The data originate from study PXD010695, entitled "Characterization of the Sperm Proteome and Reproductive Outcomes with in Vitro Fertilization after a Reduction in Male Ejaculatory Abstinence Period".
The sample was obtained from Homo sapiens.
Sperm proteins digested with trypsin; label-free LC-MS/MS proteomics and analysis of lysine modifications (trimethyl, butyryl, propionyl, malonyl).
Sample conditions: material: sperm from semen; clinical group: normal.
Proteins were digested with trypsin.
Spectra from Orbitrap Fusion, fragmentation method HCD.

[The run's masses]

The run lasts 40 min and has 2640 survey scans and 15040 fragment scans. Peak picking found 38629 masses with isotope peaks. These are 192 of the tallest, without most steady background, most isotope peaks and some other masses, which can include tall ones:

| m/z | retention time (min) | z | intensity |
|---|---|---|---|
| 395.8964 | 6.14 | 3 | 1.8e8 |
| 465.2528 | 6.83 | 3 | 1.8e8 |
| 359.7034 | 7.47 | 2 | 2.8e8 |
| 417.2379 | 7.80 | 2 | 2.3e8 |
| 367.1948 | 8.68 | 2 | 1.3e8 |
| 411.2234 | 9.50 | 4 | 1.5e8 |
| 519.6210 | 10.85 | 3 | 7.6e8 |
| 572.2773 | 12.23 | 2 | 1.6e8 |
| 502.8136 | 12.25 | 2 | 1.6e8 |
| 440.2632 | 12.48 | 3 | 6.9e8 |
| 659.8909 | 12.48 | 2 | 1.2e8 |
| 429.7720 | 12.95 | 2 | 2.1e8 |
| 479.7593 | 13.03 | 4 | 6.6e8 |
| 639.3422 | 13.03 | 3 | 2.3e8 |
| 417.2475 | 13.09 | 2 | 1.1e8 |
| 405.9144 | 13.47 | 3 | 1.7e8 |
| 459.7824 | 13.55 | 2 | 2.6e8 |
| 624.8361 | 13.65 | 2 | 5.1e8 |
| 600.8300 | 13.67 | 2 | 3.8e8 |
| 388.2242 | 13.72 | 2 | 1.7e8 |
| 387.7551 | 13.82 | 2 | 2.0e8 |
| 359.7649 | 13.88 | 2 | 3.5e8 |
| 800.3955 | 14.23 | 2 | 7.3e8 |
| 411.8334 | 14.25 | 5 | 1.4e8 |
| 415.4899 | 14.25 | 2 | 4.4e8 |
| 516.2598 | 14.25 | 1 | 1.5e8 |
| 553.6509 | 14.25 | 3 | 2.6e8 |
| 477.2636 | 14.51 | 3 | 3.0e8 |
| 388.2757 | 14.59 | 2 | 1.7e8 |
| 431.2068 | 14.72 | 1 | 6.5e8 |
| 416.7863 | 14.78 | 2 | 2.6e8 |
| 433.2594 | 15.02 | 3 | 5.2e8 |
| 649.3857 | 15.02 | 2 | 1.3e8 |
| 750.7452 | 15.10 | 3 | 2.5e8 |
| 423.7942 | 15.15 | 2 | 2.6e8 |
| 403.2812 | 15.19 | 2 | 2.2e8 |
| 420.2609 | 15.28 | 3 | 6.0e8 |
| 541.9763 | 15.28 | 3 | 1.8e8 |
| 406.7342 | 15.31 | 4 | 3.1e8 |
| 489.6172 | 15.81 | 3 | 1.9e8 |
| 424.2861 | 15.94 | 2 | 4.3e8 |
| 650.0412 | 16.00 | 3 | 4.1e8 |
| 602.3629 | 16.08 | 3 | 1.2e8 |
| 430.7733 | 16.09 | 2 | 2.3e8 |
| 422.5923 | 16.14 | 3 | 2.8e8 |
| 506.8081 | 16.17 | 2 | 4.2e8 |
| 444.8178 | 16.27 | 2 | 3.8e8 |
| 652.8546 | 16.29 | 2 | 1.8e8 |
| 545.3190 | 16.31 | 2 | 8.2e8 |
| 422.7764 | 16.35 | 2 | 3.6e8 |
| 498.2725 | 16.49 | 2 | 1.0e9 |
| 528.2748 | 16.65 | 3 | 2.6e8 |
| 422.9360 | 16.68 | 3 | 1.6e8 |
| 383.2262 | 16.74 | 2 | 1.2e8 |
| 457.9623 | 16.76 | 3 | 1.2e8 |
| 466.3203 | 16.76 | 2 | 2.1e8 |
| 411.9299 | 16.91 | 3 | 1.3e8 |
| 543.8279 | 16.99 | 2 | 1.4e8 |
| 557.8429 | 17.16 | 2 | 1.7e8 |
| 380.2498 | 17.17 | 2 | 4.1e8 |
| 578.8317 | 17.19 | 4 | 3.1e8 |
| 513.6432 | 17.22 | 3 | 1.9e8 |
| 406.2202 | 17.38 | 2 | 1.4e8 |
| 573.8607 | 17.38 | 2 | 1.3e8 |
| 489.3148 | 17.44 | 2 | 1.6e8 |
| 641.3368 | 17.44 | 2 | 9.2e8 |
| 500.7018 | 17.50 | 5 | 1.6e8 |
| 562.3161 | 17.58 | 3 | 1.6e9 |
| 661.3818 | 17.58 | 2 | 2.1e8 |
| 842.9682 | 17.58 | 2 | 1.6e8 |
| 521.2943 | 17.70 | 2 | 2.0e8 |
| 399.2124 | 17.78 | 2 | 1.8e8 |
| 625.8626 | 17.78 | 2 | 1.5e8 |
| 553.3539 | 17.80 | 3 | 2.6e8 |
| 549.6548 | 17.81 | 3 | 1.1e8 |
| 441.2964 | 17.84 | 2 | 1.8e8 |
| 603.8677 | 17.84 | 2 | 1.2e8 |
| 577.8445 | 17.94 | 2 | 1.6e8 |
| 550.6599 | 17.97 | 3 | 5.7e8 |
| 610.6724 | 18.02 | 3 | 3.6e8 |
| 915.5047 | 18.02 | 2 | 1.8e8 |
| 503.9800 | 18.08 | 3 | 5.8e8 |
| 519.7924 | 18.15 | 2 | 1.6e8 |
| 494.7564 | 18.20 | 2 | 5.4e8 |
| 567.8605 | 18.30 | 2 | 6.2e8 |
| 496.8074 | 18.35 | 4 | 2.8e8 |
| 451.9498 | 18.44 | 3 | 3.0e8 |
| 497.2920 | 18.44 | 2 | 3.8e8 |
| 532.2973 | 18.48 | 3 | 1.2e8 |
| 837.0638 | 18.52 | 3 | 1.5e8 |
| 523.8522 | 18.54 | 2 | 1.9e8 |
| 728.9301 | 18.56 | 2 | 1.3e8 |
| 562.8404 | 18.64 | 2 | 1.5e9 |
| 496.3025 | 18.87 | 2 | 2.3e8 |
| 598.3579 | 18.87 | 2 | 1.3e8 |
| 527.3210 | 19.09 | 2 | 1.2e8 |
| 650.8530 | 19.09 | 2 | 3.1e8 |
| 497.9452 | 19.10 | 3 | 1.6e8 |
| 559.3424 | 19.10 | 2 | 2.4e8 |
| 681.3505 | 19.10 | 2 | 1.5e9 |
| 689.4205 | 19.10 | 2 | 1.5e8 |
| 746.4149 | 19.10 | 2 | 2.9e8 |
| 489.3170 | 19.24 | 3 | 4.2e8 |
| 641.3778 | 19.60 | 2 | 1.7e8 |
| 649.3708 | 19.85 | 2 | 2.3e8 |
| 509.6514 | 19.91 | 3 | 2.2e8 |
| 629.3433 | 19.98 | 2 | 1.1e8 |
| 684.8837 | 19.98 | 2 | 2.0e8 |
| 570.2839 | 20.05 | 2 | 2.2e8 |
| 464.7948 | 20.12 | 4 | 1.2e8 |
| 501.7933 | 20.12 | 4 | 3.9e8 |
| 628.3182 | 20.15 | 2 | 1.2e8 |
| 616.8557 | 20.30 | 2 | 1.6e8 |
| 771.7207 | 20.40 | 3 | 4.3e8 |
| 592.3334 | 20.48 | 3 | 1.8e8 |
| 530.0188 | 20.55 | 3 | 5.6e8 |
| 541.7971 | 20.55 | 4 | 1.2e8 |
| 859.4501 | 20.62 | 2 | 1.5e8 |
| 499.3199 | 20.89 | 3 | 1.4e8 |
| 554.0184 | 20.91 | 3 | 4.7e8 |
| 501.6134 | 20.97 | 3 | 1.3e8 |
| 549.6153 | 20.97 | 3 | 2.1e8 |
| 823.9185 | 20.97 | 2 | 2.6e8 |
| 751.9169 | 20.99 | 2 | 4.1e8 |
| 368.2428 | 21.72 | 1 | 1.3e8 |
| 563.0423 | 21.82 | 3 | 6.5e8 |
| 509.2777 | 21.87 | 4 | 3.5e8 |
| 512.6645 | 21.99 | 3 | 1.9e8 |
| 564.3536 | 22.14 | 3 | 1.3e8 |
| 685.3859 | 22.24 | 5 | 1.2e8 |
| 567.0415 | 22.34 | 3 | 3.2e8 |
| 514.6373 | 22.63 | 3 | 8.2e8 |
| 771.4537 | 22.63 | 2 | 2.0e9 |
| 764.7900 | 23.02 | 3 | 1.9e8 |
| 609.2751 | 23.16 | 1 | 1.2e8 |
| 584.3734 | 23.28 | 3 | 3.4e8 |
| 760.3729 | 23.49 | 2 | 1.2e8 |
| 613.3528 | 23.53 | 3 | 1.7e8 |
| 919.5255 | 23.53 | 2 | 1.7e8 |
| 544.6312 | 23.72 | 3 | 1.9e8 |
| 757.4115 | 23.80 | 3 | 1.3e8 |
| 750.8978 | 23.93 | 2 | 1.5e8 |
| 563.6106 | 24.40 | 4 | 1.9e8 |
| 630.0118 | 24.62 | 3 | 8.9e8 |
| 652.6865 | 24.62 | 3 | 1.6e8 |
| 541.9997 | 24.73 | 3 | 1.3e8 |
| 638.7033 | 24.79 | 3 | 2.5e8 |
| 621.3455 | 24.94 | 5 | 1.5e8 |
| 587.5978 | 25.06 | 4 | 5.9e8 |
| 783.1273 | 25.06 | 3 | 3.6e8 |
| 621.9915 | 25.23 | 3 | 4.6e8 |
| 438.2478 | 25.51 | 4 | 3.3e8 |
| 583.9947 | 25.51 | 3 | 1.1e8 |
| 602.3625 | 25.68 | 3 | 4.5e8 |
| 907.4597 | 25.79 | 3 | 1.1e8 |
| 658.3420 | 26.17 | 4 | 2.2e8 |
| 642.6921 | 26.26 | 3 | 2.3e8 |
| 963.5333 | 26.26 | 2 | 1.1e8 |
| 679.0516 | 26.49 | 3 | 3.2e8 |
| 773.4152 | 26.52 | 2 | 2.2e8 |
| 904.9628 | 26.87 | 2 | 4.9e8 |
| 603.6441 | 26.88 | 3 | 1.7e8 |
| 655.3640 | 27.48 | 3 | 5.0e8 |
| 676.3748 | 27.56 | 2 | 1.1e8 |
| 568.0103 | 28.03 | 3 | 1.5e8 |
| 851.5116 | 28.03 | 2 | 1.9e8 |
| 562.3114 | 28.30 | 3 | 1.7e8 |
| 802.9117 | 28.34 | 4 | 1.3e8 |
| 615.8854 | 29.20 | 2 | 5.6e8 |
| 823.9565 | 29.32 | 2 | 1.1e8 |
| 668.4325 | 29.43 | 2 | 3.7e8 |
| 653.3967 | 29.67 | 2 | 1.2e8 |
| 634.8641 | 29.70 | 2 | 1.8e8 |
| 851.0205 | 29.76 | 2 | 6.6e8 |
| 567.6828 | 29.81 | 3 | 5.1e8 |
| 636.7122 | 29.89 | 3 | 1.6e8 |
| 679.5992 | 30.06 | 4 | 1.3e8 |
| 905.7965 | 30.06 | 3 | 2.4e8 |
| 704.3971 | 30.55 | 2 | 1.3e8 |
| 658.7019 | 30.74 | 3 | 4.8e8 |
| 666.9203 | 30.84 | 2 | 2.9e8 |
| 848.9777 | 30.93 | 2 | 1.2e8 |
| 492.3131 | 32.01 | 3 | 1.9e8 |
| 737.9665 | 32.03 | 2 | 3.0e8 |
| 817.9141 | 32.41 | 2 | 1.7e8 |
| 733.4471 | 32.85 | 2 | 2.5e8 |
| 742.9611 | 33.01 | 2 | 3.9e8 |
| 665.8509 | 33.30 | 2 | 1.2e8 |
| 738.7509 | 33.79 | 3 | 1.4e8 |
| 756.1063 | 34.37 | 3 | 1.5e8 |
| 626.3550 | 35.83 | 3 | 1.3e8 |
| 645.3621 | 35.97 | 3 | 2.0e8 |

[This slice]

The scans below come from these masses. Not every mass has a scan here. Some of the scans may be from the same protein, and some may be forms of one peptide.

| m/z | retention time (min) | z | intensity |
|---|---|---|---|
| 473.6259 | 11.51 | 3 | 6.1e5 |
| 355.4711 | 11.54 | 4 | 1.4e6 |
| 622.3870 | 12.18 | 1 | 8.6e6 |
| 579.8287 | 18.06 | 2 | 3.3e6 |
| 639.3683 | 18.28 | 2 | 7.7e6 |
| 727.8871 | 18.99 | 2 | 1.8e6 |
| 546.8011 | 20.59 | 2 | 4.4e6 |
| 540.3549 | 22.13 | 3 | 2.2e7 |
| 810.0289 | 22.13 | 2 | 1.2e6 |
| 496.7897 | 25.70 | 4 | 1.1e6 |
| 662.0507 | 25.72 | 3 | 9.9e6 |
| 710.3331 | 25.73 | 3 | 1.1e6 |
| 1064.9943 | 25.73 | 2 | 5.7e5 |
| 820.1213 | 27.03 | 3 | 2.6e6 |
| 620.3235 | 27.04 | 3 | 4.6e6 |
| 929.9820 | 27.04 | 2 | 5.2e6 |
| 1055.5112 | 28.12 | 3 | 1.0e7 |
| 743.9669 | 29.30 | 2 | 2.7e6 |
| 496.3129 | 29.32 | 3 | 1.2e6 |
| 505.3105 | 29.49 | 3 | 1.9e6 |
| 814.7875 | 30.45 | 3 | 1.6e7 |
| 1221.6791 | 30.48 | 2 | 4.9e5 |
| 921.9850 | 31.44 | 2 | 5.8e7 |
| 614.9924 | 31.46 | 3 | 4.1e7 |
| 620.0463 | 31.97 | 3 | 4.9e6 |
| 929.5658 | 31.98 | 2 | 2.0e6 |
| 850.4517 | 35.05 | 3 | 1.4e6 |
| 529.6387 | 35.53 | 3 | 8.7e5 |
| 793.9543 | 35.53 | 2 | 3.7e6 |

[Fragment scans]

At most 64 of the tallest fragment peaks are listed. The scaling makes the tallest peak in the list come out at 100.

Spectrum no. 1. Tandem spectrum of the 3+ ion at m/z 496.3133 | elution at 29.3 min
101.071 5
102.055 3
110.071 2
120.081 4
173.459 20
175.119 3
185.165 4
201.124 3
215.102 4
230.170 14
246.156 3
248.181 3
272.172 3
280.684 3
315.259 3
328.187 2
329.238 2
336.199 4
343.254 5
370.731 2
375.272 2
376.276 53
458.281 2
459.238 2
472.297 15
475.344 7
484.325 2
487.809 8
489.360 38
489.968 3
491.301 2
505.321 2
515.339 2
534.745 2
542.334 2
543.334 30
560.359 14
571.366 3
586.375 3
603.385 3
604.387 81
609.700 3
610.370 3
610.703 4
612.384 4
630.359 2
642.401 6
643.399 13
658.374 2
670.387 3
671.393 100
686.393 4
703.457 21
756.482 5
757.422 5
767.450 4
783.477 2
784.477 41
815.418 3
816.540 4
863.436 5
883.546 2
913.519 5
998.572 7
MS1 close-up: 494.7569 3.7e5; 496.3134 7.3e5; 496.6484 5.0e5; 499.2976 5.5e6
Possible sequences:
- [TMT6plex]-LEAQLVDLK[TMT6plex] (secure, 99%)
From: Golgi-associated PDZ and coiled-coil motif-containing protein (GOPC, Q9HD26)
Marked peaks:
101.071 5 imm Q
102.055 3 imm E
110.071 2 ?
120.081 4 ?
173.459 20 ?
175.119 3 ?
185.165 4 ?
201.124 3 ?
215.102 4 int. VD
230.170 14 cleaved tag
246.156 3 ?
248.181 3 ?
272.172 3 ?
280.684 3 ?
315.259 3 a1
328.187 2 int. LVD
329.238 2 ?
336.199 4 ?
343.254 5 b1
370.731 2 ?
375.272 2 ?
376.276 53 y1
458.281 2 ?
459.238 2 ?
472.297 15 b2
475.344 7 ?
484.325 2 ?
487.809 8 ?
489.360 38 y2
489.968 3 ?
491.301 2 ?
505.321 2 ?
515.339 2 a3
534.745 2 ?
542.334 2 ?
543.334 30 b3
560.359 14 ?
571.366 3 ?
586.375 3 y3-H2O
603.385 3 ?
604.387 81 y3
609.700 3 ?
610.370 3 ?
610.703 4 ?
612.384 4 ?
630.359 2 ?
642.401 6 ?
643.399 13 a4
658.374 2 ?
670.387 3 ?
671.393 100 b4
686.393 4 ?
703.457 21 y4
756.482 5 a5
757.422 5 ?
767.450 4 b5-NH3
783.477 2 ?
784.477 41 b5
815.418 3 ?
816.540 4 y5
863.436 5 ?
883.546 2 b6
913.519 5 ?
998.572 7 b7

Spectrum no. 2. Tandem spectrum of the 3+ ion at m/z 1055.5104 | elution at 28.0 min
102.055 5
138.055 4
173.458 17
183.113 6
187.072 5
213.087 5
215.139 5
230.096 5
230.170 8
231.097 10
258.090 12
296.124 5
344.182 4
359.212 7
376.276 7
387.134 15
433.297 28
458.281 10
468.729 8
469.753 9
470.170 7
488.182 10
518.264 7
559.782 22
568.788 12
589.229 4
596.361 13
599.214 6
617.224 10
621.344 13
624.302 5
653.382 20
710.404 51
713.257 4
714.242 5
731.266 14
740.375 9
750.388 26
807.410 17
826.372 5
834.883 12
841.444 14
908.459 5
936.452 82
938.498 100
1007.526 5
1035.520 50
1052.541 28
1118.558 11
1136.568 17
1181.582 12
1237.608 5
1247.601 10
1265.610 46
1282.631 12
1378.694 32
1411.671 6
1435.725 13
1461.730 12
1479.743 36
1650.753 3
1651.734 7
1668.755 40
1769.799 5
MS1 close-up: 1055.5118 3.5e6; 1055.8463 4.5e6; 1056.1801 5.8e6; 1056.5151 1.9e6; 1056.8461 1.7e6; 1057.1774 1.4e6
Possible sequences: unknown

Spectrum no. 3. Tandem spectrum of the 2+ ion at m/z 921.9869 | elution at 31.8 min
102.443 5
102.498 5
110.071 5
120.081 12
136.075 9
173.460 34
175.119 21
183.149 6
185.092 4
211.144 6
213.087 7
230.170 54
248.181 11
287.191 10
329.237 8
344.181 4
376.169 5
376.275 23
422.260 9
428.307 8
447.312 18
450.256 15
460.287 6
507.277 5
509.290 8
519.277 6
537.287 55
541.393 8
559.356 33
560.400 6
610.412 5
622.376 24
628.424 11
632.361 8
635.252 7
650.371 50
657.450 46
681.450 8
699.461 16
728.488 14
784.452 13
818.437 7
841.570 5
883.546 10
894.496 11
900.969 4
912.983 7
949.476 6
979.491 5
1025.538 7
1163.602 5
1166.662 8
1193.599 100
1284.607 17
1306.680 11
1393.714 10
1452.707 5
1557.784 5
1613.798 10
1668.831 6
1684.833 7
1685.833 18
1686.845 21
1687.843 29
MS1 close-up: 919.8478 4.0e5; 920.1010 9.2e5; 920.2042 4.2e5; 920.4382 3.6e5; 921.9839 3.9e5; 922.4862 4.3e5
Possible sequences:
- [TMT6plex]-GYSIPFMGSDVSVVR (secure, 99%)
From: Saccharopine dehydrogenase-like oxidoreductase (SCCPDH, Q8NBX0)
Marked peaks:
102.443 5 ?
102.498 5 ?
110.071 5 ?
120.081 12 imm F
136.075 9 imm Y
173.460 34 ?
175.119 21 y1
183.149 6 int. IP-CO
185.092 4 ?
211.144 6 int. IP
213.087 7 ?
230.170 54 cleaved tag
248.181 11 ?
287.191 10 b1
329.237 8 ?
344.181 4 ?
376.169 5 int. PFM
376.275 23 ?
422.260 9 a2
428.307 8 ?
447.312 18 ?
450.256 15 b2
460.287 6 y4
507.277 5 ?
509.290 8 a3
519.277 6 b3-H2O
537.287 55 b3
541.393 8 ?
559.356 33 y5
560.400 6 ?
610.412 5 ?
622.376 24 a4
628.424 11 ?
632.361 8 b4-H2O
635.252 7 int. PFMGSD
650.371 50 b4
657.450 46 ?
681.450 8 ?
699.461 16 ?
728.488 14 ?
784.452 13 ?
818.437 7 y8
841.570 5 ?
883.546 10 ?
894.496 11 b6
900.969 4 ?
912.983 7 p-H2O(2+)
949.476 6 y9
979.491 5 ?
1025.538 7 b7
1163.602 5 ?
1166.662 8 ?
1193.599 100 y11
1284.607 17 b10
1306.680 11 y12
1393.714 10 y13
1452.707 5 b12-H2O
1557.784 5 ?
1613.798 10 ?
1668.831 6 ?
1684.833 7 ?
1685.833 18 ?
1686.845 21 ?
1687.843 29 ?

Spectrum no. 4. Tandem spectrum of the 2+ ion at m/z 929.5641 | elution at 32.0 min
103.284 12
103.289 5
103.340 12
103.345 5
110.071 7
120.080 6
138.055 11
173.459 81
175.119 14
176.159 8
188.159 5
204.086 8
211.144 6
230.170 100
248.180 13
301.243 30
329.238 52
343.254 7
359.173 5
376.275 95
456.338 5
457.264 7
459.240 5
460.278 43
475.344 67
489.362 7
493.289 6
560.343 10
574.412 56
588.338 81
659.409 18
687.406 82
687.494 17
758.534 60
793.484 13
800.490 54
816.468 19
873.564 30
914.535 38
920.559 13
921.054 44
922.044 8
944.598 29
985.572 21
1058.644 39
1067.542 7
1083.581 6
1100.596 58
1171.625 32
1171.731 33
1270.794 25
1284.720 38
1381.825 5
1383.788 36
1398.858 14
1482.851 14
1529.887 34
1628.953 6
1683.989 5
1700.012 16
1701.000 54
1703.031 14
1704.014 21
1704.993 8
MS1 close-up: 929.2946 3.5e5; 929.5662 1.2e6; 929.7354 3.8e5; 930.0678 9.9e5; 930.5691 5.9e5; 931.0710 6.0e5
Possible sequences:
- [TMT6plex]-VMQVLNADAIVVK[TMT6plex] (secure, 99%)
From: Staphylococcal nuclease domain-containing protein 1 (SND1, Q7KZF4)
Marked peaks:
103.284 12 ?
103.289 5 ?
103.340 12 ?
103.345 5 ?
110.071 7 ?
120.080 6 ?
138.055 11 ?
173.459 81 ?
175.119 14 ?
176.159 8 ?
188.159 5 ?
204.086 8 ?
211.144 6 ?
230.170 100 cleaved tag
248.180 13 ?
301.243 30 a1
329.238 52 b1
343.254 7 ?
359.173 5 int. MQV
376.275 95 y1
456.338 5 ?
457.264 7 ?
459.240 5 ?
460.278 43 b2
475.344 67 y2
489.362 7 ?
493.289 6 ?
560.343 10 a3
574.412 56 y3
588.338 81 b3
659.409 18 a4
687.406 82 b4
687.494 17 y4
758.534 60 y5
793.484 13 ?
800.490 54 b5
816.468 19 ?
873.564 30 y6
914.535 38 b6
920.559 13 p-H2O(2+)
921.054 44 p-NH3(2+)
922.044 8 ?
944.598 29 y7
985.572 21 b7
1058.644 39 y8
1067.542 7 ?
1083.581 6 b8-NH3
1100.596 58 b8
1171.625 32 b9
1171.731 33 y9
1270.794 25 y10
1284.720 38 b10
1381.825 5 y11-NH3
1383.788 36 b11
1398.858 14 y11
1482.851 14 b12
1529.887 34 y12
1628.953 6 ?
1683.989 5 ?
1700.012 16 ?
1701.000 54 ?
1703.031 14 ?
1704.014 21 ?
1704.993 8 ?

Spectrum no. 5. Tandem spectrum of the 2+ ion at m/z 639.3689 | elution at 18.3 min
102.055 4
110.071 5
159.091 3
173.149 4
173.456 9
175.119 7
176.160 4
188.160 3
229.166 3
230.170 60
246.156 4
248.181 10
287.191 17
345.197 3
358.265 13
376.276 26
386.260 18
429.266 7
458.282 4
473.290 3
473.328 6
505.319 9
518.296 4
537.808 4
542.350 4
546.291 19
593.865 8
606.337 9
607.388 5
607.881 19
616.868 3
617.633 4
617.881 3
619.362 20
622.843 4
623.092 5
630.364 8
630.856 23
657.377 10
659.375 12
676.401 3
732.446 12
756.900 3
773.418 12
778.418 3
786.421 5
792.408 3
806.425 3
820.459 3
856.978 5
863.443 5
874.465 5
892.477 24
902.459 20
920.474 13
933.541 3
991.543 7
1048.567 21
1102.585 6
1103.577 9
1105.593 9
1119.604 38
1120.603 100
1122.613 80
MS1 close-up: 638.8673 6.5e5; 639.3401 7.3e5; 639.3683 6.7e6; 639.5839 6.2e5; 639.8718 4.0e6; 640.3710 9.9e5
Possible sequences:
- [TMT6plex]-GVC[Carbamidomethyl]LNEK[TMT6plex] (secure, 99%)
From: Insulin-like growth factor-binding protein 5 (IGFBP5, P24593)
Marked peaks:
102.055 4 imm E
110.071 5 ?
159.091 3 ?
173.149 4 ?
173.456 9 ?
175.119 7 ?
176.160 4 ?
188.160 3 ?
229.166 3 ?
230.170 60 cleaved tag
246.156 4 ?
248.181 10 ?
287.191 17 b1
345.197 3 ?
358.265 13 a2
376.276 26 y1
386.260 18 b2
429.266 7 ?
458.282 4 ?
473.290 3 ?
473.328 6 ?
505.319 9 y2
518.296 4 a3
537.808 4 ?
542.350 4 ?
546.291 19 b3
593.865 8 ?
606.337 9 ?
607.388 5 ?
607.881 19 ?
616.868 3 ?
617.633 4 ?
617.881 3 ?
619.362 20 y3
622.843 4 ?
623.092 5 ?
630.364 8 p-H2O(2+)
630.856 23 p-NH3(2+)
657.377 10 ?
659.375 12 b4
676.401 3 ?
732.446 12 y4
756.900 3 ?
773.418 12 b5
778.418 3 ?
786.421 5 ?
792.408 3 ?
806.425 3 ?
820.459 3 ?
856.978 5 ?
863.443 5 ?
874.465 5 y5-H2O
892.477 24 y5
902.459 20 b6
920.474 13 ?
933.541 3 ?
991.543 7 y6
1048.567 21 ?
1102.585 6 ?
1103.577 9 ?
1105.593 9 ?
1119.604 38 ?
1120.603 100 ?
1122.613 80 ?
Probable second peptide in the scan: [TMT6plex]-AAGIDEQENWHEGK[TMT6plex]ENIR/4 at m/z 639.33, with 175.119 (y1) | 429.266 (b3) | 542.350 (b4) | 657.377 (b5) | 786.421 (b6)

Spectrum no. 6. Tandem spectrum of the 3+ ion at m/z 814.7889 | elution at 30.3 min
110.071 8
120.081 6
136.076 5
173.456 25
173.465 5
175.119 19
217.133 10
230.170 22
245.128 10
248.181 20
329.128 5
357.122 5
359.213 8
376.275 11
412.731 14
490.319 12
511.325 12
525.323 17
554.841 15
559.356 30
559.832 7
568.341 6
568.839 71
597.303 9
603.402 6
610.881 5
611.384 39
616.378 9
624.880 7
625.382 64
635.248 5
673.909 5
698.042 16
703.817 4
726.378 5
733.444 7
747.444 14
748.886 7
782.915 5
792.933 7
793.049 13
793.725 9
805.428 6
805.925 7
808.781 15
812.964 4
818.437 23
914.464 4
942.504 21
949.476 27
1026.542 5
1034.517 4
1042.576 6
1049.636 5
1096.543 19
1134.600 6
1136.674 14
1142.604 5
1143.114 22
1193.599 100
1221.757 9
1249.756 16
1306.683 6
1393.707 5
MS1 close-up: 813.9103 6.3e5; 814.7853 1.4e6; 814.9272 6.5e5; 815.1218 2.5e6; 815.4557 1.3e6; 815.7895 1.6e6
Compared with scan 3, this peptide measures about 599.39 Da heavier. The peaks in common include that scan's y1, y5, y8, y9, y11, y12 and y13. Shifted by that mass: that scan's b2 to 1049.636 (b5 here), b3 to 1136.674 (b6 here), b4 to 1249.756 (b7 here).
Possible sequences:
- [TMT6plex]-ELK[TMT6plex]GYSIPFMGSDVSVVR (secure, 99%)
From: Saccharopine dehydrogenase-like oxidoreductase (SCCPDH, Q8NBX0)
Marked peaks:
110.071 8 ?
120.081 6 imm F
136.076 5 imm Y
173.456 25 ?
173.465 5 ?
175.119 19 y1
217.133 10 int. PF-CO
230.170 22 cleaved tag
245.128 10 int. PF
248.181 20 ?
329.128 5 ?
357.122 5 ?
359.213 8 b1
376.275 11 ?
412.731 14 ?
490.319 12 ?
511.325 12 ?
525.323 17 b5(2+)
554.841 15 ?
559.356 30 y5
559.832 7 b6-H2O(2+)
568.341 6 ?
568.839 71 b6(2+)
597.303 9 y11(2+)
603.402 6 ?
610.881 5 ?
611.384 39 ?
616.378 9 b7-H2O(2+)
624.880 7 ?
625.382 64 b7(2+)
635.248 5 int. PFMGSD
673.909 5 b8(2+)
698.042 16 ?
703.817 4 ?
726.378 5 ?
733.444 7 ?
747.444 14 b9(2+)
748.886 7 ?
782.915 5 ?
792.933 7 ?
793.049 13 ?
793.725 9 ?
805.428 6 ?
805.925 7 ?
808.781 15 p-H2O(3+)
812.964 4 b10(2+)
818.437 23 y8
914.464 4 ?
942.504 21 b13(2+)
949.476 27 y9
1026.542 5 b15-H2O(2+)
1034.517 4 ?
1042.576 6 y17(2+)
1049.636 5 b5
1096.543 19 y10
1134.600 6 ?
1136.674 14 b6
1142.604 5 ?
1143.114 22 ?
1193.599 100 y11
1221.757 9 a7
1249.756 16 b7
1306.683 6 y12
1393.707 5 y13

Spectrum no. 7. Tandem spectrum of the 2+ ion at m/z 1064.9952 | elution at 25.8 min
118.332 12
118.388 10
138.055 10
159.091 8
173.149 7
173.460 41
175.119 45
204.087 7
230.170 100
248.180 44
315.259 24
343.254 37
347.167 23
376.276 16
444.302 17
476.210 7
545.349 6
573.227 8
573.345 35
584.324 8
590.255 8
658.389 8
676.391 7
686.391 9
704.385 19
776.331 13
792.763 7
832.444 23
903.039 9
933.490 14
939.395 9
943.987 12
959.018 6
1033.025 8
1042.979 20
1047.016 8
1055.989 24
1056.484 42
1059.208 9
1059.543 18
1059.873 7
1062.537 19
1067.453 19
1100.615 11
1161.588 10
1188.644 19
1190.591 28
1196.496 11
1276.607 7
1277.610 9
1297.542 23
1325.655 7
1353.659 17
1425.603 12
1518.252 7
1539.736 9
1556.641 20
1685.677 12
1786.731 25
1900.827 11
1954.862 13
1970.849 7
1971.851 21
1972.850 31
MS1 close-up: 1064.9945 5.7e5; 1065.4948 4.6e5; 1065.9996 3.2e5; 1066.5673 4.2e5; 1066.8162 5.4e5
Possible sequences:
- [TMT6plex]-LTEMQTEQYWNEGDR (secure, 99%)
From: AFG1-like ATPase (AFG1L, Q8WV93)
Marked peaks:
118.332 12 ?
118.388 10 ?
138.055 10 ?
159.091 8 imm W
173.149 7 ?
173.460 41 ?
175.119 45 y1
204.087 7 ?
230.170 100 cleaved tag
248.180 44 ?
315.259 24 a1
343.254 37 b1
347.167 23 y3
376.276 16 ?
444.302 17 b2
476.210 7 y4
545.349 6 a3
573.227 8 y5-NH3
573.345 35 b3
584.324 8 ?
590.255 8 y5
658.389 8 ?
676.391 7 a4
686.391 9 ?
704.385 19 b4
776.331 13 y6
792.763 7 ?
832.444 23 b5
903.039 9 ?
933.490 14 b6
939.395 9 y7
943.987 12 ?
959.018 6 ?
1033.025 8 ?
1042.979 20 ?
1047.016 8 ?
1055.989 24 p-H2O(2+)
1056.484 42 p-NH3(2+)
1059.208 9 ?
1059.543 18 ?
1059.873 7 ?
1062.537 19 b7
1067.453 19 y8
1100.615 11 ?
1161.588 10 ?
1188.644 19 ?
1190.591 28 b8
1196.496 11 y9
1276.607 7 ?
1277.610 9 ?
1297.542 23 y10
1325.655 7 a9
1353.659 17 b9
1425.603 12 y11
1518.252 7 ?
1539.736 9 b10
1556.641 20 y12
1685.677 12 y13
1786.731 25 y14
1900.827 11 ?
1954.862 13 b14
1970.849 7 ?
1971.851 21 ?
1972.850 31 ?

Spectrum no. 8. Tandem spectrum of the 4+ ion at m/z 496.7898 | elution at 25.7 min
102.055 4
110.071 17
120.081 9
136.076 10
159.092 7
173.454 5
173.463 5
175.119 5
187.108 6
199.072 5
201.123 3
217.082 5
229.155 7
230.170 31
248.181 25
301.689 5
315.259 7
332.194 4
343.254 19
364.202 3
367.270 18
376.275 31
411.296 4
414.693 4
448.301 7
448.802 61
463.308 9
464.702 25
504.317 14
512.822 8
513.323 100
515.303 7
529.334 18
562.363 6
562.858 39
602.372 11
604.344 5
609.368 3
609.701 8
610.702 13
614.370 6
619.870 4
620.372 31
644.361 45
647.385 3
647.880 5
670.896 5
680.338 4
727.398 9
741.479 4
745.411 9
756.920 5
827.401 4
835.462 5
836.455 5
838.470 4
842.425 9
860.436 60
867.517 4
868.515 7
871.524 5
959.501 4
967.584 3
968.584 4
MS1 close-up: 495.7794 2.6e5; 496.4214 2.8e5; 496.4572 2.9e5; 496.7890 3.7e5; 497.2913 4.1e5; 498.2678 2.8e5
Possible sequences:
- [TMT6plex]-LWDTDVEYK[TMT6plex]K[TMT6plex] (secure, 99%)
From: Transducin beta-like protein 2 (TBL2, Q9Y4P3)
Marked peaks:
102.055 4 imm E
110.071 17 ?
120.081 9 ?
136.076 10 imm Y
159.092 7 imm W
173.454 5 ?
173.463 5 ?
175.119 5 ?
187.108 6 ?
199.072 5 int. DT-H2O
201.123 3 ?
217.082 5 int. DT
229.155 7 ?
230.170 31 cleaved tag
248.181 25 ?
301.689 5 ?
315.259 7 a1
332.194 4 ?
343.254 19 b1
364.202 3 ?
367.270 18 y2(2+)
376.275 31 y1
411.296 4 ?
414.693 4 ?
448.301 7 ?
448.802 61 y3(2+)
463.308 9 ?
464.702 25 ?
504.317 14 y4-H2O(2+)
512.822 8 ?
513.323 100 y4(2+)
515.303 7 ?
529.334 18 b2
562.363 6 ?
562.858 39 y5(2+)
602.372 11 ?
604.344 5 ?
609.368 3 ?
609.701 8 ?
610.702 13 ?
614.370 6 ?
619.870 4 ?
620.372 31 y6(2+)
644.361 45 b3
647.385 3 ?
647.880 5 ?
670.896 5 y7(2+)
680.338 4 ?
727.398 9 b4-H2O
741.479 4 ?
745.411 9 b4
756.920 5 ?
827.401 4 ?
835.462 5 ?
836.455 5 ?
838.470 4 ?
842.425 9 b5-H2O
860.436 60 b5
867.517 4 ?
868.515 7 ?
871.524 5 ?
959.501 4 b6
967.584 3 ?
968.584 4 ?

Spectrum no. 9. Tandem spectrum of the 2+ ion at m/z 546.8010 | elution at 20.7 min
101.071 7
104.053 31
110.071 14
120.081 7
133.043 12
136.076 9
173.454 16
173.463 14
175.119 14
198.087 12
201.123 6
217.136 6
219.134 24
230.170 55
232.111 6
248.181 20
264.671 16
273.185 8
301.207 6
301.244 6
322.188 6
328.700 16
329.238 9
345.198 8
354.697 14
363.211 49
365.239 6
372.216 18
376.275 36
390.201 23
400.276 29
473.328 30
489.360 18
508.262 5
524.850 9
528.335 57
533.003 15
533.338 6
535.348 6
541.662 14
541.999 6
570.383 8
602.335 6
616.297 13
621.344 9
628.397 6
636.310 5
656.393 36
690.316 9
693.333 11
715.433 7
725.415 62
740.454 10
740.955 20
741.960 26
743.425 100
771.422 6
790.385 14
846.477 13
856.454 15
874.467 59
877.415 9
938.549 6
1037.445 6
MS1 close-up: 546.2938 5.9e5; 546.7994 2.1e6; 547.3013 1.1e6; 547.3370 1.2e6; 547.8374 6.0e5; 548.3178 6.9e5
Possible sequences:
- [TMT6plex]-AVQQSMLS (secure, 98%)
From: Tax1-binding protein 3 (TAX1BP3, O14907)
Marked peaks:
101.071 7 imm Q
104.053 31 imm M
110.071 14 ?
120.081 7 ?
133.043 12 ?
136.076 9 ?
173.454 16 ?
173.463 14 ?
175.119 14 ?
198.087 12 ?
201.123 6 y2-H2O
217.136 6 ?
219.134 24 y2
230.170 55 cleaved tag
232.111 6 ?
248.181 20 ?
264.671 16 ?
273.185 8 ?
301.207 6 b1
301.244 6 ?
322.188 6 ?
328.700 16 ?
329.238 9 ?
345.198 8 ?
354.697 14 ?
363.211 49 ?
365.239 6 ?
372.216 18 ?
376.275 36 ?
390.201 23 ?
400.276 29 b2
473.328 30 ?
489.360 18 ?
508.262 5 ?
524.850 9 ?
528.335 57 b3
533.003 15 ?
533.338 6 ?
535.348 6 ?
541.662 14 ?
541.999 6 ?
570.383 8 ?
602.335 6 ?
616.297 13 ?
621.344 9 ?
628.397 6 a4
636.310 5 ?
656.393 36 b4
690.316 9 ?
693.333 11 ?
715.433 7 a5
725.415 62 b5-H2O
740.454 10 ?
740.955 20 ?
741.960 26 ?
743.425 100 b5
771.422 6 ?
790.385 14 ?
846.477 13 ?
856.454 15 b6-H2O
874.467 59 b6
877.415 9 ?
938.549 6 ?
1037.445 6 ?
Probable second peptide in the scan: [TMT6plex]-C[Carbamidomethyl]PEC[Carbamidomethyl]C[Carbamidomethyl]VIC[Carbamidomethyl]SPGSYNPR/4 at m/z 546.99, with 175.119 (y1) | 616.297 (b3) | 636.310 (y5) | 693.333 (y6) | 790.385 (y7) | 877.415 (y8) | 1037.445 (y9)

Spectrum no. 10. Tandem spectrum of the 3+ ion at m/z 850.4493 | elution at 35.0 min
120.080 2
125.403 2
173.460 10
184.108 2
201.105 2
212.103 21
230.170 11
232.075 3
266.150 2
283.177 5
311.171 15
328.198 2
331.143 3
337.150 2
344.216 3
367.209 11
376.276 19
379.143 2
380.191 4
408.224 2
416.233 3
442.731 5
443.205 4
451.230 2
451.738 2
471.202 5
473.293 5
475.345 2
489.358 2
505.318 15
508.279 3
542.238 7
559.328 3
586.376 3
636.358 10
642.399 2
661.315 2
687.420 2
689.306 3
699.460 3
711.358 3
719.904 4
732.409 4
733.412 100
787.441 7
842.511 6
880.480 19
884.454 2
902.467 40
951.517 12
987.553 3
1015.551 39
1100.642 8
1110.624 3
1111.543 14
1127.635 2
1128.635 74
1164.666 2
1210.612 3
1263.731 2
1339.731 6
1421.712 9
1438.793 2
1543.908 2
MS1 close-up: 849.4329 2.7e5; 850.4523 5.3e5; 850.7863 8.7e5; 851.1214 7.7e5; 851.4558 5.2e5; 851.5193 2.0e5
Possible sequences:
- [TMT6plex]-DTIK[Succinyl]DLLPNVC[Carbamidomethyl]AFPMEK[TMT6plex] (probable, 90%)
From: Kunitz-type protease inhibitor 3 (SPINT3, P49223)
Marked peaks:
120.080 2 imm F
125.403 2 ?
173.460 10 ?
184.108 2 int. PN-CO
201.105 2 ?
212.103 21 int. PN
230.170 11 cleaved tag
232.075 3 int. C[Carbamidomethyl]A
266.150 2 ?
283.177 5 ?
311.171 15 int. PNV
328.198 2 ?
331.143 3 int. VC[Carbamidomethyl]A
337.150 2 ?
344.216 3 ?
367.209 11 y4(2+)
376.276 19 y1
379.143 2 int. C[Carbamidomethyl]AF
380.191 4 ?
408.224 2 ?
416.233 3 ?
442.731 5 b5-H2O(2+)
443.205 4 ?
451.230 2 ?
451.738 2 b5(2+)
471.202 5 int. PNVC[Carbamidomethyl]
473.293 5 ?
475.345 2 ?
489.358 2 ?
505.318 15 y2
508.279 3 b6(2+)
542.238 7 int. PNVC[Carbamidomethyl]A
559.328 3 b3
586.376 3 ?
636.358 10 y3
642.399 2 ?
661.315 2 ?
687.420 2 ?
689.306 3 int. PNVC[Carbamidomethyl]AF
699.460 3 ?
711.358 3 y10(2+)
719.904 4 b10(2+)
732.409 4 ?
733.412 100 y4
787.441 7 b4
842.511 6 ?
880.480 19 y5
884.454 2 b5-H2O
902.467 40 b5
951.517 12 y6
987.553 3 a6
1015.551 39 b6
1100.642 8 a7
1110.624 3 b7-H2O
1111.543 14 y7
1127.635 2 ?
1128.635 74 b7
1164.666 2 ?
1210.612 3 y8
1263.731 2 ?
1339.731 6 b9
1421.712 9 y10
1438.793 2 b10
1543.908 2 ?

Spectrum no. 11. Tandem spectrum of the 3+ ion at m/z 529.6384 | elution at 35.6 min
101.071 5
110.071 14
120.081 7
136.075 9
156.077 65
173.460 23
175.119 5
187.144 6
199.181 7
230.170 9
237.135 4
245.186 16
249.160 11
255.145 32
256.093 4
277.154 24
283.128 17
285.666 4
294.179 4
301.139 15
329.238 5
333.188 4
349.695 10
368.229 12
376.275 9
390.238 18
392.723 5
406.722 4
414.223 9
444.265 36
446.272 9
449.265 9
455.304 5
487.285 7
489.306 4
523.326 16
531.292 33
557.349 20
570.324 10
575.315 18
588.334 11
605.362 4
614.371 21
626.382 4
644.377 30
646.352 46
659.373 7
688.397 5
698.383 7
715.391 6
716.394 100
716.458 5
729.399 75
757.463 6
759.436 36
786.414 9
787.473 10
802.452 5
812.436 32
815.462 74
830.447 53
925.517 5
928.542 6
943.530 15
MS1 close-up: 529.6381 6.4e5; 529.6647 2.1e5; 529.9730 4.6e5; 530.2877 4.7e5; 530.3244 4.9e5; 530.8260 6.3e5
Possible sequences:
- [TMT6plex]-VDIGDTIIYLVH (secure, 99%)
From: Leucine--tRNA ligase, cytoplasmic (LARS1, Q9P2J5)
Marked peaks:
101.071 5 ?
110.071 14 imm H
120.081 7 ?
136.075 9 imm Y
156.077 65 y1
173.460 23 ?
175.119 5 ?
187.144 6 ?
199.181 7 ?
230.170 9 cleaved tag
237.135 4 y2-H2O
245.186 16 ?
249.160 11 int. IY-CO
255.145 32 y2
256.093 4 ?
277.154 24 int. IY
283.128 17 ?
285.666 4 ?
294.179 4 ?
301.139 15 ?
329.238 5 b1
333.188 4 ?
349.695 10 ?
368.229 12 y3
376.275 9 ?
390.238 18 int. IIY
392.723 5 ?
406.722 4 ?
414.223 9 ?
444.265 36 b2
446.272 9 ?
449.265 9 ?
455.304 5 ?
487.285 7 ?
489.306 4 int. IYLV
523.326 16 ?
531.292 33 y4
557.349 20 b3
570.324 10 ?
575.315 18 ?
588.334 11 ?
605.362 4 ?
614.371 21 b4
626.382 4 ?
644.377 30 y5
646.352 46 ?
659.373 7 ?
688.397 5 ?
698.383 7 ?
715.391 6 ?
716.394 100 ?
716.458 5 ?
729.399 75 b5
757.463 6 y6
759.436 36 ?
786.414 9 ?
787.473 10 ?
802.452 5 a6
812.436 32 b6-H2O
815.462 74 ?
830.447 53 b6
925.517 5 b7-H2O
928.542 6 ?
943.530 15 b7

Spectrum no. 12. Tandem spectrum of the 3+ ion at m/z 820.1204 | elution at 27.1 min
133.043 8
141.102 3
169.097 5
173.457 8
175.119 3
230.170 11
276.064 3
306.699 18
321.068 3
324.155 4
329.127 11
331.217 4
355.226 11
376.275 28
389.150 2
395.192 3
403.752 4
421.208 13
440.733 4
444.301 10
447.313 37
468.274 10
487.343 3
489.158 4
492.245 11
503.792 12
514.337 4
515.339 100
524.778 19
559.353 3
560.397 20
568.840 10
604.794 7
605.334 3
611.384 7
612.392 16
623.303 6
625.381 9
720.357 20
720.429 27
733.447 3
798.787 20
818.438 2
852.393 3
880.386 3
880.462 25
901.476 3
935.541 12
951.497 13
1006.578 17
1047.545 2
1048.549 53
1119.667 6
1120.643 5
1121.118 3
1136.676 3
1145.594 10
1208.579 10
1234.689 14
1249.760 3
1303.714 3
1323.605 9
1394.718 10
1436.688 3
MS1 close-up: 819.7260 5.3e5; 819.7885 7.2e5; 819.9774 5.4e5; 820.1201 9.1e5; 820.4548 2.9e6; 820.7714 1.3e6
Compared with scan 6, this peptide measures about 15.99 Da heavier. Shared peaks include that scan's b6, b6(2+), b7, b7(2+), y1, y5 and y8.
Possible sequences:
- [TMT6plex]-ELK[TMT6plex]GYSIPFM[Oxidation]GSDVSVVR (probable, 90%)
From: Saccharopine dehydrogenase-like oxidoreductase (SCCPDH, Q8NBX0)
Marked peaks:
133.043 8 ?
141.102 3 ?
169.097 5 ?
173.457 8 ?
175.119 3 y1
230.170 11 cleaved tag
276.064 3 ?
306.699 18 ?
321.068 3 ?
324.155 4 ?
329.127 11 ?
331.217 4 a1
355.226 11 ?
376.275 28 ?
389.150 2 ?
395.192 3 ?
403.752 4 ?
421.208 13 ?
440.733 4 ?
444.301 10 a2
447.313 37 ?
468.274 10 ?
487.343 3 ?
489.158 4 ?
492.245 11 ?
503.792 12 ?
514.337 4 ?
515.339 100 ?
524.778 19 ?
559.353 3 y5
560.397 20 ?
568.840 10 b6(2+)
604.794 7 ?
605.334 3 ?
611.384 7 ?
612.392 16 ?
623.303 6 ?
625.381 9 b7(2+)
720.357 20 ?
720.429 27 ?
733.447 3 ?
798.787 20 p-CH4SO(3+)
818.438 2 y8
852.393 3 ?
880.386 3 ?
880.462 25 ?
901.476 3 y9-CH4SO
935.541 12 ?
951.497 13 ?
1006.578 17 ?
1047.545 2 ?
1048.549 53 y10-CH4SO
1119.667 6 ?
1120.643 5 ?
1121.118 3 ?
1136.676 3 b6
1145.594 10 y11-CH4SO
1208.579 10 ?
1234.689 14 ?
1249.760 3 b7
1303.714 3 ?
1323.605 9 ?
1394.718 10 ?
1436.688 3 ?

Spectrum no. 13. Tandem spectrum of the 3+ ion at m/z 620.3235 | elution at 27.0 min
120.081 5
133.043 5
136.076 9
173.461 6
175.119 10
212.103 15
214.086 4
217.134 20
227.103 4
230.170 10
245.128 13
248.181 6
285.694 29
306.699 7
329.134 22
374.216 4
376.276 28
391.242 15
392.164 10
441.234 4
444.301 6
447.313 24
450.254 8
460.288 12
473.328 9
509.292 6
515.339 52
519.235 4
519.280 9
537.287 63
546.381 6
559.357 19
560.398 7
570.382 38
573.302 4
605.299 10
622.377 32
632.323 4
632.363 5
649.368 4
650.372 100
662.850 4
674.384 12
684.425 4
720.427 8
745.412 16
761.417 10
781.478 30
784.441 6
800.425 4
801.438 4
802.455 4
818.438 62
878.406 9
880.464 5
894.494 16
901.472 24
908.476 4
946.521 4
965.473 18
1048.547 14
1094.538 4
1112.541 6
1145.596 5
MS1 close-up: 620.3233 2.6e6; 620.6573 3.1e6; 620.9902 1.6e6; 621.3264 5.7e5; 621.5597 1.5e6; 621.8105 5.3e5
Compared with scan 3, the neutral mass is about 15.99 Da heavier. Shared peaks include that scan's b2, b3, b4, b6, y1, y4, y5 and y8. Moved by the same mass: that scan's y9 to 965.473.
Possible sequences:
- [TMT6plex]-GYSIPFM[Oxidation]GSDVSVVR (secure, 99%)
From: Saccharopine dehydrogenase-like oxidoreductase (SCCPDH, Q8NBX0)
Marked peaks:
120.081 5 imm F
133.043 5 ?
136.076 9 imm Y
173.461 6 ?
175.119 10 y1
212.103 15 ?
214.086 4 ?
217.134 20 int. PF-CO
227.103 4 ?
230.170 10 cleaved tag
245.128 13 int. PF
248.181 6 ?
285.694 29 ?
306.699 7 ?
329.134 22 ?
374.216 4 ?
376.276 28 ?
391.242 15 ?
392.164 10 int. PFM[Oxidation]
441.234 4 ?
444.301 6 ?
447.313 24 ?
450.254 8 b2
460.288 12 y4
473.328 9 ?
509.292 6 a3
515.339 52 ?
519.235 4 ?
519.280 9 b3-H2O
537.287 63 b3
546.381 6 ?
559.357 19 y5
560.398 7 ?
570.382 38 ?
573.302 4 y11-CH4SO(2+)
605.299 10 y11(2+)
622.377 32 a4
632.323 4 ?
632.363 5 b4-H2O
649.368 4 ?
650.372 100 b4
662.850 4 ?
674.384 12 y6
684.425 4 ?
720.427 8 ?
745.412 16 ?
761.417 10 y7
781.478 30 ?
784.441 6 ?
800.425 4 y8-H2O
801.438 4 ?
802.455 4 ?
818.438 62 y8
878.406 9 ?
880.464 5 ?
894.494 16 b6
901.472 24 y9-CH4SO
908.476 4 ?
946.521 4 ?
965.473 18 y9
1048.547 14 y10-CH4SO
1094.538 4 y10-H2O
1112.541 6 y10
1145.596 5 y11-CH4SO

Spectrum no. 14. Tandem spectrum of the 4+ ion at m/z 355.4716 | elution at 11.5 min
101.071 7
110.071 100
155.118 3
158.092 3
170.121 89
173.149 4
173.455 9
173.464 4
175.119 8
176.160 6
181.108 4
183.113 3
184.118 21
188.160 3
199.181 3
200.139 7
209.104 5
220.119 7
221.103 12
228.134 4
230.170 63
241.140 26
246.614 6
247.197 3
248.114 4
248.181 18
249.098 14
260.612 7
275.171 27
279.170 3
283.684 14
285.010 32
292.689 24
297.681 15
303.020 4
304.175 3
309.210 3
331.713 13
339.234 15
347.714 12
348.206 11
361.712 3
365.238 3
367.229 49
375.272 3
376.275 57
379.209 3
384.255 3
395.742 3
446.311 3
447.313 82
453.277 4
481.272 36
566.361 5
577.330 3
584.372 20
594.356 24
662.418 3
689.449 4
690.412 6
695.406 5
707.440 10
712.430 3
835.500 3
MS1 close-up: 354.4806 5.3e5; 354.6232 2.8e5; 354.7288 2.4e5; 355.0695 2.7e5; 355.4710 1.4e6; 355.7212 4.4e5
Possible sequences:
- [TMT6plex]-HNLIQHAK[TMT6plex] (secure, 99%)
From: Uncharacterized protein C3orf38 (C3orf38, Q5JPI3)
Marked peaks:
101.071 7 imm Q
110.071 100 imm H
155.118 3 ?
158.092 3 ?
170.121 89 ?
173.149 4 ?
173.455 9 ?
173.464 4 ?
175.119 8 ?
176.160 6 ?
181.108 4 int. HA-CO
183.113 3 ?
184.118 21 b1(2+)
188.160 3 ?
199.181 3 ?
200.139 7 int. NL-CO
209.104 5 int. HA
220.119 7 ?
221.103 12 ?
228.134 4 int. NL
230.170 63 cleaved tag
241.140 26 b2(2+)
246.614 6 ?
247.197 3 ?
248.114 4 ?
248.181 18 ?
249.098 14 ?
260.612 7 ?
275.171 27 ?
279.170 3 ?
283.684 14 ?
285.010 32 ?
292.689 24 y3(2+)
297.681 15 b3(2+)
303.020 4 ?
304.175 3 ?
309.210 3 ?
331.713 13 ?
339.234 15 a1
347.714 12 ?
348.206 11 y4-NH3(2+)
361.712 3 ?
365.238 3 ?
367.229 49 b1
375.272 3 ?
376.275 57 y1
379.209 3 int. IQH
384.255 3 ?
395.742 3 ?
446.311 3 ?
447.313 82 y2
453.277 4 a2
481.272 36 b2
566.361 5 a3
577.330 3 b3-NH3
584.372 20 y3
594.356 24 b3
662.418 3 ?
689.449 4 ?
690.412 6 b4-NH3
695.406 5 y4-NH3
707.440 10 b4
712.430 3 y4
835.500 3 b5

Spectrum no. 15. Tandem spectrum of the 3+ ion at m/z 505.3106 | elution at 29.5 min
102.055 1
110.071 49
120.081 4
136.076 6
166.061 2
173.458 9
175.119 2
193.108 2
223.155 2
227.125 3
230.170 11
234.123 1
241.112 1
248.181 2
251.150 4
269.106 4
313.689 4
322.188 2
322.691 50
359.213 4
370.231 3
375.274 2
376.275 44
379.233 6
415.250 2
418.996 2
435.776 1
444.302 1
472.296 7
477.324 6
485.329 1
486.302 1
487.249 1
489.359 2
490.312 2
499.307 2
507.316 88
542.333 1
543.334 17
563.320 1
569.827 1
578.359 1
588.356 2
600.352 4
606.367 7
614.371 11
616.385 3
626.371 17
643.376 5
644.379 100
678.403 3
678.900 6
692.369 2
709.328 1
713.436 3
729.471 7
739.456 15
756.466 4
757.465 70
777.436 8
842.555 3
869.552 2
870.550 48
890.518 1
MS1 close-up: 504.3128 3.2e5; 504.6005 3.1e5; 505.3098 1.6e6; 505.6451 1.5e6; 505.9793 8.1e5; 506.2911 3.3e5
Possible sequences:
- [TMT6plex]-ELATLLHMK[TMT6plex] (secure, 99%)
From: Non-homologous end-joining factor 1 (NHEJ1, Q9H9Q4)
Marked peaks:
102.055 1 imm E
110.071 49 imm H
120.081 4 ?
136.076 6 ?
166.061 2 ?
173.458 9 ?
175.119 2 ?
193.108 2 ?
223.155 2 int. LH-CO
227.125 3 ?
230.170 11 cleaved tag
234.123 1 ?
241.112 1 int. HM-CO
248.181 2 ?
251.150 4 int. LH
269.106 4 int. HM
313.689 4 ?
322.188 2 ?
322.691 50 y3(2+)
359.213 4 b1
370.231 3 ?
375.274 2 ?
376.275 44 y1
379.233 6 y4(2+)
415.250 2 ?
418.996 2 ?
435.776 1 y5(2+)
444.302 1 a2
472.296 7 b2
477.324 6 ?
485.329 1 ?
486.302 1 y6(2+)
487.249 1 ?
489.359 2 ?
490.312 2 ?
499.307 2 p-H2O(3+)
507.316 88 y2
542.333 1 ?
543.334 17 b3
563.320 1 ?
569.827 1 b8(2+)
578.359 1 y8(2+)
588.356 2 ?
600.352 4 ?
606.367 7 ?
614.371 11 ?
616.385 3 a4
626.371 17 b4-H2O
643.376 5 ?
644.379 100 b4
678.403 3 ?
678.900 6 ?
692.369 2 ?
709.328 1 ?
713.436 3 ?
729.471 7 a5
739.456 15 b5-H2O
756.466 4 ?
757.465 70 b5
777.436 8 ?
842.555 3 a6
869.552 2 ?
870.550 48 b6
890.518 1 ?

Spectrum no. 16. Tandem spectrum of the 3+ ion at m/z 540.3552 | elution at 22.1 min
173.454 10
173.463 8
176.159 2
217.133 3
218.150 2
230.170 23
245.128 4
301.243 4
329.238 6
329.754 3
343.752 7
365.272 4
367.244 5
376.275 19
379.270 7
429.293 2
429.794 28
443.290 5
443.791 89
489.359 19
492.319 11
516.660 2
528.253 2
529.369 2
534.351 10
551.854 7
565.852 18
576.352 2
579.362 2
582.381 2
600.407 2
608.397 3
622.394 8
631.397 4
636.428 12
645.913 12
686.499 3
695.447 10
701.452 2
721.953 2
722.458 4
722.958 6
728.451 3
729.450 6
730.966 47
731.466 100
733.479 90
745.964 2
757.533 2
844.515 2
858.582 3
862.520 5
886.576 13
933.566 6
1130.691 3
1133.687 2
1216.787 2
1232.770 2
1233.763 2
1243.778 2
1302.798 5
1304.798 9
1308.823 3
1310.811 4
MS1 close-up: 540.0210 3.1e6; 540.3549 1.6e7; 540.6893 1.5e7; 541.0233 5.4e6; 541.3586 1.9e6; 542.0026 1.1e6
Possible sequences:
- [TMT6plex]-VK[TMT6plex]AEPFIK[TMT6plex] (secure, 99%)
From: Eukaryotic translation initiation factor 5 (EIF5, P55010)
Marked peaks:
173.454 10 ?
173.463 8 ?
176.159 2 ?
217.133 3 int. PF-CO
218.150 2 ?
230.170 23 cleaved tag
245.128 4 int. PF
301.243 4 a1
329.238 6 b1
329.754 3 ?
343.752 7 b2(2+)
365.272 4 ?
367.244 5 y4(2+)
376.275 19 y1
379.270 7 b3(2+)
429.293 2 ?
429.794 28 ?
443.290 5 ?
443.791 89 b4(2+)
489.359 19 y2
492.319 11 b5(2+)
516.660 2 ?
528.253 2 ?
529.369 2 ?
534.351 10 p-H2O(3+)
551.854 7 ?
565.852 18 b6(2+)
576.352 2 ?
579.362 2 ?
582.381 2 ?
600.407 2 ?
608.397 3 ?
622.394 8 b7(2+)
631.397 4 ?
636.428 12 y3
645.913 12 y7(2+)
686.499 3 b2
695.447 10 ?
701.452 2 ?
721.953 2 ?
722.458 4 ?
722.958 6 ?
728.451 3 ?
729.450 6 ?
730.966 47 ?
731.466 100 ?
733.479 90 y4
745.964 2 ?
757.533 2 b3
844.515 2 y5-H2O
858.582 3 a4
862.520 5 y5
886.576 13 b4
933.566 6 y6
1130.691 3 b6
1133.687 2 ?
1216.787 2 ?
1232.770 2 ?
1233.763 2 ?
1243.778 2 b7
1302.798 5 ?
1304.798 9 ?
1308.823 3 ?
1310.811 4 ?

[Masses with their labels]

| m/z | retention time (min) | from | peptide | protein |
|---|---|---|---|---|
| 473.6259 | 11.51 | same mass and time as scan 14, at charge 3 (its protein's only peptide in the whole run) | [TMT6plex]-HNLIQHAK[TMT6plex] | C3orf38 (rests on one peptide) |
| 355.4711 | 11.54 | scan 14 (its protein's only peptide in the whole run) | [TMT6plex]-HNLIQHAK[TMT6plex] | C3orf38 (rests on one peptide) |
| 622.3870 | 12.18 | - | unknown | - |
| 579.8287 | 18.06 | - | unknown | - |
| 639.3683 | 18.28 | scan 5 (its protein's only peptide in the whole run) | [TMT6plex]-GVC[Carbamidomethyl]LNEK[TMT6plex] | IGFBP5 (rests on one peptide) |
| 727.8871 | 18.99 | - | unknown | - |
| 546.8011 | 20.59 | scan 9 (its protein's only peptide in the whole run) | [TMT6plex]-AVQQSMLS | TAX1BP3 (rests on one peptide) |
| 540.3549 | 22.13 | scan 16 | [TMT6plex]-VK[TMT6plex]AEPFIK[TMT6plex] | EIF5 |
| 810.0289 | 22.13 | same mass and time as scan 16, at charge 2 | [TMT6plex]-VK[TMT6plex]AEPFIK[TMT6plex] | EIF5 |
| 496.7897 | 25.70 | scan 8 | [TMT6plex]-LWDTDVEYK[TMT6plex]K[TMT6plex] | TBL2 |
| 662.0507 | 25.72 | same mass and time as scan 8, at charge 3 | [TMT6plex]-LWDTDVEYK[TMT6plex]K[TMT6plex] | TBL2 |
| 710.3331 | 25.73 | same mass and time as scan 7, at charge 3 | [TMT6plex]-LTEMQTEQYWNEGDR | AFG1L |
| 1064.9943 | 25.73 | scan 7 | [TMT6plex]-LTEMQTEQYWNEGDR | AFG1L |
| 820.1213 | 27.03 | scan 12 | [TMT6plex]-ELK[TMT6plex]GYSIPFM[Oxidation]GSDVSVVR | SCCPDH |
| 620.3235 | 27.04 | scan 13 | [TMT6plex]-GYSIPFM[Oxidation]GSDVSVVR | SCCPDH |
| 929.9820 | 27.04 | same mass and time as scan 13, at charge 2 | [TMT6plex]-GYSIPFM[Oxidation]GSDVSVVR | SCCPDH |
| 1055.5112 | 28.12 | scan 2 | unknown | - |
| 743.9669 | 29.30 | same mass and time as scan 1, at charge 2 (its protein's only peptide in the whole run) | [TMT6plex]-LEAQLVDLK[TMT6plex] | GOPC (rests on one peptide) |
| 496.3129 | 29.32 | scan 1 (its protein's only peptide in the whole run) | [TMT6plex]-LEAQLVDLK[TMT6plex] | GOPC (rests on one peptide) |
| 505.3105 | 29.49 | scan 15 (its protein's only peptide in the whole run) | [TMT6plex]-ELATLLHMK[TMT6plex] | NHEJ1 (rests on one peptide) |
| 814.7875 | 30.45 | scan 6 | [TMT6plex]-ELK[TMT6plex]GYSIPFMGSDVSVVR | SCCPDH |
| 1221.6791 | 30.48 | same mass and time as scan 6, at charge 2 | [TMT6plex]-ELK[TMT6plex]GYSIPFMGSDVSVVR | SCCPDH |
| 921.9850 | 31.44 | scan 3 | [TMT6plex]-GYSIPFMGSDVSVVR | SCCPDH |
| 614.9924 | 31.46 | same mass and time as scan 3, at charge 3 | [TMT6plex]-GYSIPFMGSDVSVVR | SCCPDH |
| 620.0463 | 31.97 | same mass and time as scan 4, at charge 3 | [TMT6plex]-VMQVLNADAIVVK[TMT6plex] | SND1 |
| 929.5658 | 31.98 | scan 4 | [TMT6plex]-VMQVLNADAIVVK[TMT6plex] | SND1 |
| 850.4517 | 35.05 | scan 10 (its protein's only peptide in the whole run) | [TMT6plex]-DTIK[Succinyl]DLLPNVC[Carbamidomethyl]AFPMEK[TMT6plex] | SPINT3 (rests on one peptide) |
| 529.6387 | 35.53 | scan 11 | [TMT6plex]-VDIGDTIIYLVH | LARS1 |
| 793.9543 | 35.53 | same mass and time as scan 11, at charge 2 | [TMT6plex]-VDIGDTIIYLVH | LARS1 |

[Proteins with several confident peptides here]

- Scans 3, 6, 12 and 13: 2 peptides of Saccharopine dehydrogenase-like oxidoreductase (SCCPDH, Q8NBX0). These scans cover residues 240-257 of its 429 residues.